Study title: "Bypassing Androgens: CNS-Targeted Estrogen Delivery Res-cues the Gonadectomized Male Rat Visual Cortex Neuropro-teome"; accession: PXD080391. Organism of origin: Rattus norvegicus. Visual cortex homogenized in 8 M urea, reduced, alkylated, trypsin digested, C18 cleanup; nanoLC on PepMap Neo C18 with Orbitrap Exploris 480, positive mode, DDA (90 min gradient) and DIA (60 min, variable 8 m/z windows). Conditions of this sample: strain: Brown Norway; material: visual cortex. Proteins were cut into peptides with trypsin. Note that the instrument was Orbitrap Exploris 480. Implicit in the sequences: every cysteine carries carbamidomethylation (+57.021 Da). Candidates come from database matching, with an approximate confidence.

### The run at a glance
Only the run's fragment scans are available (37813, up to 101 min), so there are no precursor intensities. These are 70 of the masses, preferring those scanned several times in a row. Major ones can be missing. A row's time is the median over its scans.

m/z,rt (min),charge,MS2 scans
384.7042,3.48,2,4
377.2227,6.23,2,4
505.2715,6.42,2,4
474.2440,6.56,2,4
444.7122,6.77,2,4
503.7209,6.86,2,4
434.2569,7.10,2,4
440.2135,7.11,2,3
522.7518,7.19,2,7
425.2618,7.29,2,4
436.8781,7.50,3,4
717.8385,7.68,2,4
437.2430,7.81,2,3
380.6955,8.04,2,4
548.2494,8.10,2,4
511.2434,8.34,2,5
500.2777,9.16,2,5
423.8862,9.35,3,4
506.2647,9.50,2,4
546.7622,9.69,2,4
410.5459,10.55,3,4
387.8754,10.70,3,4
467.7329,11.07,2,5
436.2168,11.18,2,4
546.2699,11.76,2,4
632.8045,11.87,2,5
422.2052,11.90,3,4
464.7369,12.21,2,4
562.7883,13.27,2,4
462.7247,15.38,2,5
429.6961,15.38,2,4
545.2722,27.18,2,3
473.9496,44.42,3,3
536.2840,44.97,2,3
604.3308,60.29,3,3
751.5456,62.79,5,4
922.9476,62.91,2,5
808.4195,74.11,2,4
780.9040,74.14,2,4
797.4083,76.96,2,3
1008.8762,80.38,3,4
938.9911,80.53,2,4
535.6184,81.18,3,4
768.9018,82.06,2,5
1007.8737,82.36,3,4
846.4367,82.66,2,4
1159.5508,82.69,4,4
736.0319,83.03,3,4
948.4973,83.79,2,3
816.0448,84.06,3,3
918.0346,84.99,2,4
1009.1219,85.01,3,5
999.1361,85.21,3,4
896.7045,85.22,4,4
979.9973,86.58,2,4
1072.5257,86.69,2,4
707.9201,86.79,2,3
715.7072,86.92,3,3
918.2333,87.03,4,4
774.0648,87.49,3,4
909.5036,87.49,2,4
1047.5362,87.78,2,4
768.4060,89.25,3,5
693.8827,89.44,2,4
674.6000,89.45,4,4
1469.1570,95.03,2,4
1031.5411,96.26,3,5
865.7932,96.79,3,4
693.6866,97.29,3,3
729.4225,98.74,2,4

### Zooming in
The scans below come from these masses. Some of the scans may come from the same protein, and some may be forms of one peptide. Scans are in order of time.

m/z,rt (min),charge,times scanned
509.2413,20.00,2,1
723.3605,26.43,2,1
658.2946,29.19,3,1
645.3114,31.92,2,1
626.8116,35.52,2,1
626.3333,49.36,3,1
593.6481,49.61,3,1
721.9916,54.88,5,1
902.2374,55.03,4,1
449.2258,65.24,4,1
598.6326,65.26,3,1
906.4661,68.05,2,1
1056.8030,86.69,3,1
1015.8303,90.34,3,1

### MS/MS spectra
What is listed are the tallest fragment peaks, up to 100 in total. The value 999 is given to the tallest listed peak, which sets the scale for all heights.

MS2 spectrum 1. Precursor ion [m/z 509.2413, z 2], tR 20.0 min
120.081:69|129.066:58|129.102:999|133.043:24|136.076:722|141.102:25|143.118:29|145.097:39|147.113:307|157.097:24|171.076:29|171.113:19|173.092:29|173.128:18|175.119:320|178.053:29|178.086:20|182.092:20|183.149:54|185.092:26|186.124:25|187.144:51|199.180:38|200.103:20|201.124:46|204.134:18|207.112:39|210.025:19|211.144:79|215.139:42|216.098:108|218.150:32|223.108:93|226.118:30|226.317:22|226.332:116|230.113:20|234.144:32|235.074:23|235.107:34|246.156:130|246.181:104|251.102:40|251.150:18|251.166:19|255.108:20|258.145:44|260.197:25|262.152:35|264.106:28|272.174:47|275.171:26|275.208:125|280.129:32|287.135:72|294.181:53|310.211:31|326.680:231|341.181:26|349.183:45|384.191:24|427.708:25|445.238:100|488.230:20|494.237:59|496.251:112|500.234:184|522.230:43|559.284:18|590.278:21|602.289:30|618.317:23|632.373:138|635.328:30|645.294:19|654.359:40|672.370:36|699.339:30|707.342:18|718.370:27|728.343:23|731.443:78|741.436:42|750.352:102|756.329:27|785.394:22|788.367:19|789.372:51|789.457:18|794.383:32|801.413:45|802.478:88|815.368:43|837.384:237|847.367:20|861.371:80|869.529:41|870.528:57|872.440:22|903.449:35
What it could be:
#1 YSDRFSSR - 99%
Annotation: imm. Y (136.08); y1 (175.12); y7-17 (837.38); y5^2+ (326.68); precursor-18^2+ (500.23); y4 (496.25); y6-17 (750.35); a2 (223.11); imm. F (120.08); a4 (494.24); y3 (349.18); b4 (522.23); b2 (251.10); y2 (262.15); y5-17 (635.33); b6 (756.33); y7^2+ (427.71); y6^2+ (384.19)
Probable second peptide in the scan: TNAVSEIKR (2+), giving b2 (216.10); b3 (287.14); y5 (632.37); y6 (731.44); y7 (802.48)

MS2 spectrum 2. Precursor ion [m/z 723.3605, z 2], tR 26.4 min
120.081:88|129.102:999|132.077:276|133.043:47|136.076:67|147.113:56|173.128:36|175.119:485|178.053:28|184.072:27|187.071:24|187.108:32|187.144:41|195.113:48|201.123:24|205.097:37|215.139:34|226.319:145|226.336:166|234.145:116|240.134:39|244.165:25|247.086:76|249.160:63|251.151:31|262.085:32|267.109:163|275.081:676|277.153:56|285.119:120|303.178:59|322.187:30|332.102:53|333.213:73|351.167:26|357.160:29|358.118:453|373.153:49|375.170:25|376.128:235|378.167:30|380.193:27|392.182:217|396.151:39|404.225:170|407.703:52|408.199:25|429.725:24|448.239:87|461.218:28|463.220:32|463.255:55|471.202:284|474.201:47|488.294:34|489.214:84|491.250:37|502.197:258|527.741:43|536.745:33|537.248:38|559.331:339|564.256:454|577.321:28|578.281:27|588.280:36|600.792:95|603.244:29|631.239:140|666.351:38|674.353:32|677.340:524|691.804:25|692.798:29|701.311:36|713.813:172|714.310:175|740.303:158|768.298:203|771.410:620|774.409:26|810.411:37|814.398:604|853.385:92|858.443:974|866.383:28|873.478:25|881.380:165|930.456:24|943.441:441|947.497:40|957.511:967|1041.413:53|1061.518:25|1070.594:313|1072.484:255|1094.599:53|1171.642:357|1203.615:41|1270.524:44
What it could be:
#1 NCTIVSPDAGGAKR - 99%
Annotation: y9 (858.44); y10 (957.51); b2 (275.08); y8 (771.41); y1 (175.12); b3-18 (358.12); y12 (1171.64); y6 (559.33); y11 (1070.59); b4-18 (471.20); b3 (376.13); b4 (489.21); a2 (247.09); imm. C(cam) (133.04); int TI-28 (187.14); b5 (588.28); y5 (488.29); int TI (215.14); int CT (262.09); int VS (187.11); y7 (674.35); int CTI-18 (357.16); a4 (461.22); y12-18^2+ (577.32); int CTI (375.17); int DA (187.07); y9^2+ (429.73)

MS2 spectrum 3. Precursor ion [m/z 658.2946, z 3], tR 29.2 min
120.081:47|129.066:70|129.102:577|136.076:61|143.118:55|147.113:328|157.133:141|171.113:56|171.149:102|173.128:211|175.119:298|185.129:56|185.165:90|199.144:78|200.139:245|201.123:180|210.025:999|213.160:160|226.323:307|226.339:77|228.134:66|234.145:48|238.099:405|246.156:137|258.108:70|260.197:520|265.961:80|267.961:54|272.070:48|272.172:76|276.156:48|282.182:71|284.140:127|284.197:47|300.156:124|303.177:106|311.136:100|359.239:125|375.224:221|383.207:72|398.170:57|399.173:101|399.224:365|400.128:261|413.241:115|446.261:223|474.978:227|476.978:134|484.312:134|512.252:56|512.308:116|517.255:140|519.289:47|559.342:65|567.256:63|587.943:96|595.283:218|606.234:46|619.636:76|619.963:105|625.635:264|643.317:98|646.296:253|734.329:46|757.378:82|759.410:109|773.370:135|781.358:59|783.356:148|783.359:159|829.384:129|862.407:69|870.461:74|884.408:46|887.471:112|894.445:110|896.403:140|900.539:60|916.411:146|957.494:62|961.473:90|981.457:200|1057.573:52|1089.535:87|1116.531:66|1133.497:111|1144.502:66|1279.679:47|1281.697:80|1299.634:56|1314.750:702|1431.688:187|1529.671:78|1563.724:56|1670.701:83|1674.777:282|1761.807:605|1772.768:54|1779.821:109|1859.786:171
What it could be:
#1 SGGQVRDEYREDYDAGR - 90%
Annotation: y1 (175.12); b8 (829.38); y3 (303.18); b14 (1670.70); y9 (1144.50); imm. Y (136.08)

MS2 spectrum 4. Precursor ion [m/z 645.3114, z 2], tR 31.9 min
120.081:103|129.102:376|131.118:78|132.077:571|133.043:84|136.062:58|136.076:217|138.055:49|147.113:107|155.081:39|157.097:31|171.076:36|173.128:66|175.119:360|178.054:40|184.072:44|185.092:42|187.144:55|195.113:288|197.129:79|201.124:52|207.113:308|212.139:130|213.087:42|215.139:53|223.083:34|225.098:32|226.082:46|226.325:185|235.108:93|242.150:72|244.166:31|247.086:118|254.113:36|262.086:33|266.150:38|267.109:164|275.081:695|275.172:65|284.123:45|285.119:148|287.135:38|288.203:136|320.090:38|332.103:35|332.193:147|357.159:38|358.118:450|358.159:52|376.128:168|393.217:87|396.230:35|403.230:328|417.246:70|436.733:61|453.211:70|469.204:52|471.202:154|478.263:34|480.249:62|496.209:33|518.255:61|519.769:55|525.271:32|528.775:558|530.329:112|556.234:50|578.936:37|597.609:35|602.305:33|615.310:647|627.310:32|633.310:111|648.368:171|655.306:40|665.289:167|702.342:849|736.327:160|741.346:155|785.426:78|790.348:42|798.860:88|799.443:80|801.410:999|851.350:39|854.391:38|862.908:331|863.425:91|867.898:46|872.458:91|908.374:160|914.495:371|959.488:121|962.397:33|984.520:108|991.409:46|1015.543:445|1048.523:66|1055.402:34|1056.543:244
Compared with scan 2, this peptide measures about 156.10 Da lighter. The peaks in common include that scan's b2 and b3. Shifted by that mass: scan 2's y5 to 332.19 (y4 here), y6 to 403.23 (y5 here), y7 to 518.26 (y6 here), y8 to 615.31 (y7 here), y9 to 702.34 (y8 here).
What it could be:
#1 NCTIVSPDAGGAK - 99%
Annotation: y9 (801.41); y8 (702.34); b2 (275.08); y7 (615.31); b3-18 (358.12); y11 (1015.54); y1-18 (129.10); y10 (914.50); y5 (403.23); b3 (376.13); b4-18 (471.20); y4 (332.19); a2 (247.09); y1 (147.11); imm. C(cam) (133.04); int TI-18 (197.13); y3 (275.17); y6 (518.26); int TI-28 (187.14); int TI (215.14); y2-17 (201.12); int PDAGGA (469.20); int PDA (284.12); int SP (185.09); int PD (213.09); int CT (262.09); int SP-28 (157.10)
Probable second peptide in the scan: SFPSSHGLTTTR (2+), giving y1 (175.12); b2 (235.11); y4 (478.26); y6 (648.37); y7 (785.43); y8 (872.46); y9 (959.49); y10 (1056.54)

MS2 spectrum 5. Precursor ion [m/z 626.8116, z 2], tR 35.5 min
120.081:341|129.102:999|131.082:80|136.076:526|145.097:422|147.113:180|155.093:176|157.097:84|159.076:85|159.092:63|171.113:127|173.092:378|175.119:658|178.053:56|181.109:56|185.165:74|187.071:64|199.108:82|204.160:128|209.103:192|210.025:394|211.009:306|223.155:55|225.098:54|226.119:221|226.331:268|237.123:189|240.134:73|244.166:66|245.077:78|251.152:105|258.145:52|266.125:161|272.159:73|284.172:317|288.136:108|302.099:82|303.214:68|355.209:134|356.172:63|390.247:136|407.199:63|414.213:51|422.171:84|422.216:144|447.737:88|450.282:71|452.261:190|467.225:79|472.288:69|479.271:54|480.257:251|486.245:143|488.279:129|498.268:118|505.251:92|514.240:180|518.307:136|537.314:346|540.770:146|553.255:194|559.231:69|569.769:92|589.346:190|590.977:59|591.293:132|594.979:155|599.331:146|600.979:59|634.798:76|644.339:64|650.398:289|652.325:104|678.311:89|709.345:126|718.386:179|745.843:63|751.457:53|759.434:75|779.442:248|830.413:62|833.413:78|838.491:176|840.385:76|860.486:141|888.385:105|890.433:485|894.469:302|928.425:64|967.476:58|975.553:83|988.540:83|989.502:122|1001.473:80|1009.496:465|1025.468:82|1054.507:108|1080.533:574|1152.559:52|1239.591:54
What it could be:
#1 ATADDELSFKR - 99%
Annotation: y1 (175.12); y9 (1080.53); y8 (1009.50); a2 (145.10); b2 (173.09); y4 (537.31); imm. F (120.08); y7 (894.47); y5 (650.40); y6 (779.44); b3-18 (226.12); y9^2+ (540.77); y10^2+ (591.29); y8^2+ (505.25); y7^2+ (447.74); int ADD (302.10); y3 (450.28); y2 (303.21)
Probable second peptide in the scan: HQGVMVGMGQKDSYVGDEAQSKR (4+), giving b2 (266.13); y3 (390.25); b4 (422.22); y4 (518.31); b5 (553.26); y5 (589.35); b6 (652.33); b7 (709.35); y6 (718.39); y7 (833.41); b8 (840.39); y8 (890.43); y9 (989.50); b10 (1025.47); y10 (1152.56); y11 (1239.59)

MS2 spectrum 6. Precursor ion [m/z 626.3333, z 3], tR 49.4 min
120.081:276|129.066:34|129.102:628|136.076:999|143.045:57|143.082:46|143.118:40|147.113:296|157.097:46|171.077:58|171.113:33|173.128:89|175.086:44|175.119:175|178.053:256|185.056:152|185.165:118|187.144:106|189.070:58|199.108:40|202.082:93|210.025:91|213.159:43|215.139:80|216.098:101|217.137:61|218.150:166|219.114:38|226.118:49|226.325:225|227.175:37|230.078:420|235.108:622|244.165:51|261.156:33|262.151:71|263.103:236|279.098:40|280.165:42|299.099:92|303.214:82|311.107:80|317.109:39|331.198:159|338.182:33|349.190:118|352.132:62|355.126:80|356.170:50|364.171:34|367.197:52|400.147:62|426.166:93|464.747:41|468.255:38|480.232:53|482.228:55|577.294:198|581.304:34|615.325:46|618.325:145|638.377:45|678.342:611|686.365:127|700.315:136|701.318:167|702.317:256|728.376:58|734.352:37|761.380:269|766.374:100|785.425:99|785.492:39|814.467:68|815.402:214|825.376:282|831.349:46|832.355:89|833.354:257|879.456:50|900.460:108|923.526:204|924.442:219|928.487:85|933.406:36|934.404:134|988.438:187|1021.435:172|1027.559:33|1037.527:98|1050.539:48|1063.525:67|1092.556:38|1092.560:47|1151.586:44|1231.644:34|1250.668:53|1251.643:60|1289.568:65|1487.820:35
What it could be:
#1 KKLDESIYDVAFHPSK - 99%
Annotation: imm. Y (136.08); b2^2+ (129.10); y1 (147.11); imm. F (120.08); y3 (331.20); y6 (686.37); y8 (900.46); y7 (785.43); b7 (814.47); y9 (1063.53); int AFH (356.17); y4-17^2+ (226.12); y3-18^2+ (157.10); y5 (615.33); y4 (468.26); b9 (1092.56)
Probable second peptide in the scan: DFYM[+15.9949]TDSISR (2+), giving y1 (175.12); y2 (262.15); b2 (263.10); b3 (426.17); y5 (577.29); y6 (678.34); y7 (825.38); y8 (988.44)

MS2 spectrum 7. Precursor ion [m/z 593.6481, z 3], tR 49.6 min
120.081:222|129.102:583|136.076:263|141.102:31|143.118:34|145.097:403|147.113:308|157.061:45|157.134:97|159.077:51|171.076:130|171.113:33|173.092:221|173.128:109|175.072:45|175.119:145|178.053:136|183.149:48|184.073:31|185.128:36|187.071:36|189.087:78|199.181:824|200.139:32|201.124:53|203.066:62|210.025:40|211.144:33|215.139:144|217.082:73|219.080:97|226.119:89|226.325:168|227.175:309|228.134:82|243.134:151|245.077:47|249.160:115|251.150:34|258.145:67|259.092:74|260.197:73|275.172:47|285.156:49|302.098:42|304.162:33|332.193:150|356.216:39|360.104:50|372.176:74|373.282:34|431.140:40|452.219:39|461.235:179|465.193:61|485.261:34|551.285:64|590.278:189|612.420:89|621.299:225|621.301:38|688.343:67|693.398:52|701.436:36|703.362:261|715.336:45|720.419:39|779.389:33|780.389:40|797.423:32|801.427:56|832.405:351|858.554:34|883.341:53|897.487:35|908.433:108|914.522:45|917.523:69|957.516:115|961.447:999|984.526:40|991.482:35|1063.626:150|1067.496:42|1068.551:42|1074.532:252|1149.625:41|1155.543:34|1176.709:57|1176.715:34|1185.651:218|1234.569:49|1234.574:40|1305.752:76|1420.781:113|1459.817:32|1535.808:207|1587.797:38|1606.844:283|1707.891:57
Relative to scan 5, the neutral mass is about 526.31 Da heavier. The peaks in common include that scan's b2. Moved by the same mass: that scan's y1 to 701.44 (y6 here), y4 to 1063.63 (y9 here), y5 to 1176.71 (y10 here), y6 to 1305.75 (y11 here), y7 to 1420.78 (y12 here).
What it could be:
#1 ATADDELSFKRGDILK - 99%
Annotation: y1-18 (129.10); a2 (145.10); y1 (147.11); y14 (1606.84); imm. F (120.08); b2 (173.09); y13 (1535.81); y9 (1063.63); y12 (1420.78); b3-18 (226.12); y11 (1305.75); y2 (260.20); y10 (1176.71); y15 (1707.89); int DDE (360.10); int ADD (302.10); int ADDE (431.14); y6 (701.44); y3 (373.28)

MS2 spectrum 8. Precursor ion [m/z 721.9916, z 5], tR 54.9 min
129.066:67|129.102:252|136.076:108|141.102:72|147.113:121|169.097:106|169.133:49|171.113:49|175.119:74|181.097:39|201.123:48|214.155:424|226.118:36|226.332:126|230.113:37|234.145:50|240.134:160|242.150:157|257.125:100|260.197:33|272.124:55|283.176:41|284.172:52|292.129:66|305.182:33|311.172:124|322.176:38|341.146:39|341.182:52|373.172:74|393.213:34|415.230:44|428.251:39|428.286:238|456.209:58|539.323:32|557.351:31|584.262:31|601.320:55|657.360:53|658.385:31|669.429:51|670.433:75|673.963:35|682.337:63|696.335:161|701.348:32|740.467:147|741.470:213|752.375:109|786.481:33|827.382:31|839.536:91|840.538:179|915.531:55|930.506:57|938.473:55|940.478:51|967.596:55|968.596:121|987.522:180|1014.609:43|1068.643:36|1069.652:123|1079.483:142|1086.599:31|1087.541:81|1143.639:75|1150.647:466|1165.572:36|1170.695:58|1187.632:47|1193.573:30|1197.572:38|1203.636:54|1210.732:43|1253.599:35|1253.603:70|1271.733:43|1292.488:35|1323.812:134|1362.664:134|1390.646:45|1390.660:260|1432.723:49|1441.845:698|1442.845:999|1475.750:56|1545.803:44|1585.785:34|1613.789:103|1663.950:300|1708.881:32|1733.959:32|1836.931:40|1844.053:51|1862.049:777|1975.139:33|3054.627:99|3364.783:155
What it could be:
#1 QLPAAAPDKTEVTGDHIPTPQDLPQRKPSLVASK - 90%
Annotation: y17 (1862.05); a2 (214.16); y15 (1663.95); y1-18 (129.10); int PAA (240.13); b2 (242.15); y32 (3364.78); y12 (1323.81); int PAAA (311.17); y9-17 (968.60); y1 (147.11); b16-18 (1613.79); y28 (3054.63); b12-18 (1203.64); int PDK (341.18); y17-18 (1844.05); y2 (234.15); y11 (1210.73); int PQD (341.15); b3-17 (322.18); b4-17 (393.21); y18 (1975.14); y3 (305.18)
Probable second peptide in the scan: GDVTTQVALQPALK (2+), giving y2 (260.20); b3 (272.12); b4 (373.17); y4 (428.29); y6 (669.43); b7 (701.35); y7 (740.47); y8 (839.54); y9 (967.60); y10 (1068.64)

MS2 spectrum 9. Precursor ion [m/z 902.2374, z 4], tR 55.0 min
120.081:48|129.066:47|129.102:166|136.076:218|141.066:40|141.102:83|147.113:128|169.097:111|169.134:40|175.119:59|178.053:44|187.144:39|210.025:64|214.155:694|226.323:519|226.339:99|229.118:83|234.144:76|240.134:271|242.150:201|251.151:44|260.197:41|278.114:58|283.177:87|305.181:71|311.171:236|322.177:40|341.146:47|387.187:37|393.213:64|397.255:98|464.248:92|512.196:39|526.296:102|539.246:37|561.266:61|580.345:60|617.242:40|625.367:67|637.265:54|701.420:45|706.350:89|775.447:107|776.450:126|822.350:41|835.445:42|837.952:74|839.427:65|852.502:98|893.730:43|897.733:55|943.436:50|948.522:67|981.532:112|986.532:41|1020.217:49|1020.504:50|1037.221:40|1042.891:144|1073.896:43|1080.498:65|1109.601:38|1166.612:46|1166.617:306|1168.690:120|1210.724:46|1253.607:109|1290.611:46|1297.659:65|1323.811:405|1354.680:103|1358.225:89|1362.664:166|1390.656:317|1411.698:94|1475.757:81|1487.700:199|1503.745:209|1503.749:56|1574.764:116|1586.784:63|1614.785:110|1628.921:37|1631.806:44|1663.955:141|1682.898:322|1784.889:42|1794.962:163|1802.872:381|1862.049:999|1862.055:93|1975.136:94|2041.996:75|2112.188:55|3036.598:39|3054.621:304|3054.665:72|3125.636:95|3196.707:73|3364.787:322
The same neutral mass as scan 8, at another charge and at about the same time. Shared peaks include that scan's y3, y11, y12, y15, y17, y18, y28 and y32.
What it could be:
#1 QLPAAAPDKTEVTGDHIPTPQDLPQRKPSLVASK - 90%
Annotation: y17 (1862.05); a2 (214.16); y12 (1323.81); y32^2+ (1682.90); y32 (3364.79); y28 (3054.62); int PAA (240.13); int PAAA (311.17); b2 (242.15); y1-18 (129.10); y15 (1663.96); y1 (147.11); int PA (169.10); b16-17 (1614.79); y14-17^2+ (775.45); y29 (3125.64); y18 (1975.14); b5-17 (464.25); int PA-28 (141.10); int EV (229.12); y2 (234.14); y30 (3196.71); y3 (305.18); b4-17 (393.21); y19 (2112.19); precursor-18^4+ (897.73); int PQD (341.15); y11 (1210.72); y7 (701.42); b16 (1631.81); int HI (251.15); y27^3+ (986.53); b3-17 (322.18); y28-18 (3036.60); int EVTG (387.19); int PTPQD (539.25)

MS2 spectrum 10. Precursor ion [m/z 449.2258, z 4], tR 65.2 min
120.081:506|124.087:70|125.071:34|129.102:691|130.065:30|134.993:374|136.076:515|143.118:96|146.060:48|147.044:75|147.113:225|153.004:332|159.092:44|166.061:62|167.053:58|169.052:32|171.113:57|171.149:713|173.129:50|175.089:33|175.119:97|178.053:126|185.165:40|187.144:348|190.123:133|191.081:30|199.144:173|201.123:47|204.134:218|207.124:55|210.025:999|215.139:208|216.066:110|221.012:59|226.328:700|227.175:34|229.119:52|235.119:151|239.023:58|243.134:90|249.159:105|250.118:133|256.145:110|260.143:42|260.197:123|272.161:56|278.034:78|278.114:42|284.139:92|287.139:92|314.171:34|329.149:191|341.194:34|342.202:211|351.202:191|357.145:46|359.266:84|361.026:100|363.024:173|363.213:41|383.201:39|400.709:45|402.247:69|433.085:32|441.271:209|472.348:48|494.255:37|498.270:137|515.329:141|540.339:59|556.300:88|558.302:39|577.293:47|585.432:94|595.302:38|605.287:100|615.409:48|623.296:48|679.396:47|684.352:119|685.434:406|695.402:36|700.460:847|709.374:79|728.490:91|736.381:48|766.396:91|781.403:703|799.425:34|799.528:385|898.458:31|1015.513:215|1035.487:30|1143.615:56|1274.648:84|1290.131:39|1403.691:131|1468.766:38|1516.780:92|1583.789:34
What it could be:
#1 NYIEMKPHPWFFGK - 99%
Annotation: y6 (781.40); y1-18 (129.10); imm. Y (136.08); imm. F (120.08); y1 (147.11); y2 (204.13); y8 (1015.51); y3 (351.20); y4 (498.27); a2 (250.12); y11 (1403.69); y5 (684.35); y12 (1516.78); y10 (1274.65); y9 (1143.62); imm. W (159.09); b2 (278.11); int KPH (363.21); int MKPH (494.26)

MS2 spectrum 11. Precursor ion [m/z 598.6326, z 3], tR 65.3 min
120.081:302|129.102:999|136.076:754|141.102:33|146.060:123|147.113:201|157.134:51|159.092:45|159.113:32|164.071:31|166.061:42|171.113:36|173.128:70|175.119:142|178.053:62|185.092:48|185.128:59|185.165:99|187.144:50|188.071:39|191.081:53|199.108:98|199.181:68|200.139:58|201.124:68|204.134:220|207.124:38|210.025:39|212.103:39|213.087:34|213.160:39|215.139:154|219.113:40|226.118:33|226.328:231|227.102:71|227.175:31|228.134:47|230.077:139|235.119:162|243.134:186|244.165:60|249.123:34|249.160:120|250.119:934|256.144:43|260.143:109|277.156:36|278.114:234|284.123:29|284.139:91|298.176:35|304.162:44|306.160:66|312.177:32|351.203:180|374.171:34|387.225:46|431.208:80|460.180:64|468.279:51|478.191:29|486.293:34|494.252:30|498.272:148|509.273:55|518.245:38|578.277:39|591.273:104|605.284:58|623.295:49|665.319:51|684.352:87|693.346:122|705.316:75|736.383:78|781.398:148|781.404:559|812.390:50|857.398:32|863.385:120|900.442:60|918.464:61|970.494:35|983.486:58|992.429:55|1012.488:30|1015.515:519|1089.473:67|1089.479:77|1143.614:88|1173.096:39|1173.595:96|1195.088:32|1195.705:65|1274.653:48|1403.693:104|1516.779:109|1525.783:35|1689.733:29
The same neutral mass as scan 10, at another charge and at about the same time. Recurring here: scan 10's y4, y5, y6, y8, y9, y10, y11 and y12.
What it could be:
#1 NYIEMKPHPWFFGK - 99%
Annotation: y1-18 (129.10); a2 (250.12); imm. Y (136.08); y6 (781.40); y8 (1015.52); imm. F (120.08); b2 (278.11); y2 (204.13); y1 (147.11); int IE (243.13); y3 (351.20); int PH (235.12); int IE-28 (215.14); y4 (498.27); y11-18^2+ (693.35); int YI-28 (249.16); int MK (260.14); y12 (1516.78); y11 (1403.69); int PW (284.14); y9 (1143.61); y5 (684.35); int PWF (431.21); y7 (918.46); int PHPWF (665.32); int PHPWFF (812.39); y10 (1274.65); imm. W (159.09); int PW-28 (256.14); int PWFF (578.28); int PH-28 (207.12); int YI (277.16); b3-17 (374.17); int MKPH (494.25)

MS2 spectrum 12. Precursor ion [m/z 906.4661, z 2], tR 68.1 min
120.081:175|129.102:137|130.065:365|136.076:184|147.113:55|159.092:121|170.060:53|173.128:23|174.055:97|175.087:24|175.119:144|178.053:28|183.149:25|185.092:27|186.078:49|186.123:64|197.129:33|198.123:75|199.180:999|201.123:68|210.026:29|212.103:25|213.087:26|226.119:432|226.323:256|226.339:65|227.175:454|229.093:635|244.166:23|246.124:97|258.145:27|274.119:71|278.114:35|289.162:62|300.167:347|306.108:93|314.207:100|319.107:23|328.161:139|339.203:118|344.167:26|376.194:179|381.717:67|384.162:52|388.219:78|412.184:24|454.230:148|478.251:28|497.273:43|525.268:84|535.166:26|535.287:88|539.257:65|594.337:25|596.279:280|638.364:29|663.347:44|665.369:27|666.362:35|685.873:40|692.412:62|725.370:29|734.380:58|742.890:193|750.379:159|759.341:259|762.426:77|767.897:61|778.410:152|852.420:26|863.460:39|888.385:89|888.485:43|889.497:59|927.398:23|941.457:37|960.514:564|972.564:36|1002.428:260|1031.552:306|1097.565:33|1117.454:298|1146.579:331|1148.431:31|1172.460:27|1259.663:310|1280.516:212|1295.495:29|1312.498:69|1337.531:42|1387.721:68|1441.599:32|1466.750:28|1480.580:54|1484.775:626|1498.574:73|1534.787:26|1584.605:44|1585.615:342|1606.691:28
What it could be:
#1 GGNVPQLDAPISQFSGPK - 99%
Annotation: b3 (229.09); y14 (1484.78); y9 (960.51); a4 (300.17); y11 (1146.58); y12 (1259.66); y10 (1031.55); y14^2+ (742.89); imm. F (120.08); y7 (750.38); int PQLD (454.23); b4 (328.16); y1-18 (129.10); int PQL (339.20); y5 (535.29); int PQLDA (525.27); y4 (388.22); y13 (1387.72); y14-17^2+ (734.38); y1 (147.11); y6 (663.35); y8 (863.46); b7 (666.36); a7 (638.36); b9 (852.42); y2 (244.17)

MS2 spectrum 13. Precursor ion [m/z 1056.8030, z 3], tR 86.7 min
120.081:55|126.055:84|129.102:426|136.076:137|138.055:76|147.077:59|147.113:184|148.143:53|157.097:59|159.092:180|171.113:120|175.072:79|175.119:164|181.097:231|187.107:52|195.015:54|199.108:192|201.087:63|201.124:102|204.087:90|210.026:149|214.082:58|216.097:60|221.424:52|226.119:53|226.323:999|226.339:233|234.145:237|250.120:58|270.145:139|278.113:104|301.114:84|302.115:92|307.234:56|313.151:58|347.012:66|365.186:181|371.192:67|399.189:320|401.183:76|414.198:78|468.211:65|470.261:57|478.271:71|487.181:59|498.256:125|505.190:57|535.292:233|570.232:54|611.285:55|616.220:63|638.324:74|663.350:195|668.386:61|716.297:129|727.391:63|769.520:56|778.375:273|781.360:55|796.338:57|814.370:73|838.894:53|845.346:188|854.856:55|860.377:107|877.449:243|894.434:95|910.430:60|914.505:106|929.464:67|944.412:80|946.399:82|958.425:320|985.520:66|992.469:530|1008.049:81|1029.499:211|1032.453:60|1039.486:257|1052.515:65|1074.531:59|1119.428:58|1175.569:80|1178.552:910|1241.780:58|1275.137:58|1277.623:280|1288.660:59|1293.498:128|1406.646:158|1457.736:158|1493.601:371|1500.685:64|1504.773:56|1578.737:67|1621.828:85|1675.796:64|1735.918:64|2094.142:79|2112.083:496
What it could be:
#1 SSGDGTEWDKDDLSPTAEVWDVDQGLMSK - 99%
Annotation: y10 (1178.55); y9 (992.47); y1-18 (129.10); b14 (1493.60); int PTAE (399.19); y11 (1277.62); y7 (778.38); y8 (877.45); y2 (234.15); y5 (535.29); y6 (663.35); y1 (147.11); y3 (365.19); imm. W (159.09); y12 (1406.65); int PTA (270.15); b12 (1293.50); int PTAEV (498.26); int DQG (301.11); b18^2+ (946.40); b2 (175.07); int DQGL (414.20); int VWD (401.18); y4 (478.27); y17-18^2+ (929.46); y14 (1578.74); y15 (1675.80); b7-18 (616.22); b6-18 (487.18); a2 (147.08); b3-18 (214.08); b6 (505.19); y14-17^2+ (781.36)

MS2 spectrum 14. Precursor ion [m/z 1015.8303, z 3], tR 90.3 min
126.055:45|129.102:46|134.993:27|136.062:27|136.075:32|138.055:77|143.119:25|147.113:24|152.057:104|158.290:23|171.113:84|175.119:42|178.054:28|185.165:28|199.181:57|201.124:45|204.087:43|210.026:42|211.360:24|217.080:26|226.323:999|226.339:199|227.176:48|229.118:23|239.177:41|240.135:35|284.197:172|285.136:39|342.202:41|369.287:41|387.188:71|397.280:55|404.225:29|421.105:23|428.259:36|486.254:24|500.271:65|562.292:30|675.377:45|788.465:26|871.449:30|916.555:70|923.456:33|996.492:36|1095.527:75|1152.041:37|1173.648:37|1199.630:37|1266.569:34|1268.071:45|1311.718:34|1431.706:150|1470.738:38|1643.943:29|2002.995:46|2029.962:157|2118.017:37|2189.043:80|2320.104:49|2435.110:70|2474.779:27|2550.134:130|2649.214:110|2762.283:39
What it could be:
#1 VAILVDDMADTCGTICHAADKLLSAGATR - 99%
Annotation: b3 (284.20); y24 (2550.13); y25 (2649.21); b2 (171.11); y21 (2189.04); y9 (916.56); y23 (2435.11); b4 (397.28); y22 (2320.10); y19 (2003.00); y7 (675.38); y1 (175.12); a4 (369.29); y26 (2762.28); y14 (1470.74); y20 (2118.02); y22-17^2+ (1152.04); y12 (1173.65); y24-18^2+ (1266.57); y17^2+ (871.45); y6 (562.29); y4 (404.23); y8 (788.47); a2 (143.12)

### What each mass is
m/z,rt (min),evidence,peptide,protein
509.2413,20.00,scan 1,YSDRFSSR,Srsf5
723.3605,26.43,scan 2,NCTIVSPDAGGAKR,Prps1
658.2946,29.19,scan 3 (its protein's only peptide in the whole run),SGGQVRDEYREDYDAGR,Ncbp2 (rests on one peptide)
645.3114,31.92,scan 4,NCTIVSPDAGGAK,Prps1
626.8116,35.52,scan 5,ATADDELSFKR,Grb2
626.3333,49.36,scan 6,KKLDESIYDVAFHPSK,Strn3
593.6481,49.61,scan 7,ATADDELSFKRGDILK,Grb2
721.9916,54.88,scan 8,QLPAAAPDKTEVTGDHIPTPQDLPQRKPSLVASK,Arpp19
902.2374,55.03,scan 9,QLPAAAPDKTEVTGDHIPTPQDLPQRKPSLVASK,Arpp19
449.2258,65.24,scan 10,NYIEMKPHPWFFGK,Grb2
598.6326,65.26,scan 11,NYIEMKPHPWFFGK,Grb2
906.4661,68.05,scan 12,GGNVPQLDAPISQFSGPK,Cadps
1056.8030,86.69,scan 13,SSGDGTEWDKDDLSPTAEVWDVDQGLMSK,Strn3
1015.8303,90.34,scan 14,VAILVDDMADTCGTICHAADKLLSAGATR,Prps1

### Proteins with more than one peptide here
- Scans 2, 4 and 14: 3 peptides of Ribose-phosphate pyrophosphokinase 1 (Prps1, P60892). These scans cover residues 164-177 and 215-243 of its 318 residues.
- Scans 5, 7, 10 and 11: 3 peptides of Growth factor receptor-bound protein 2 (Grb2, P62994). These scans cover residues 11-26 and 51-64 of its 217 residues.
- Scans 6 and 13: 2 peptides of Striatin-3 (Strn3, P58405). These scans cover residues 319-347 and 763-778 of its 794 residues.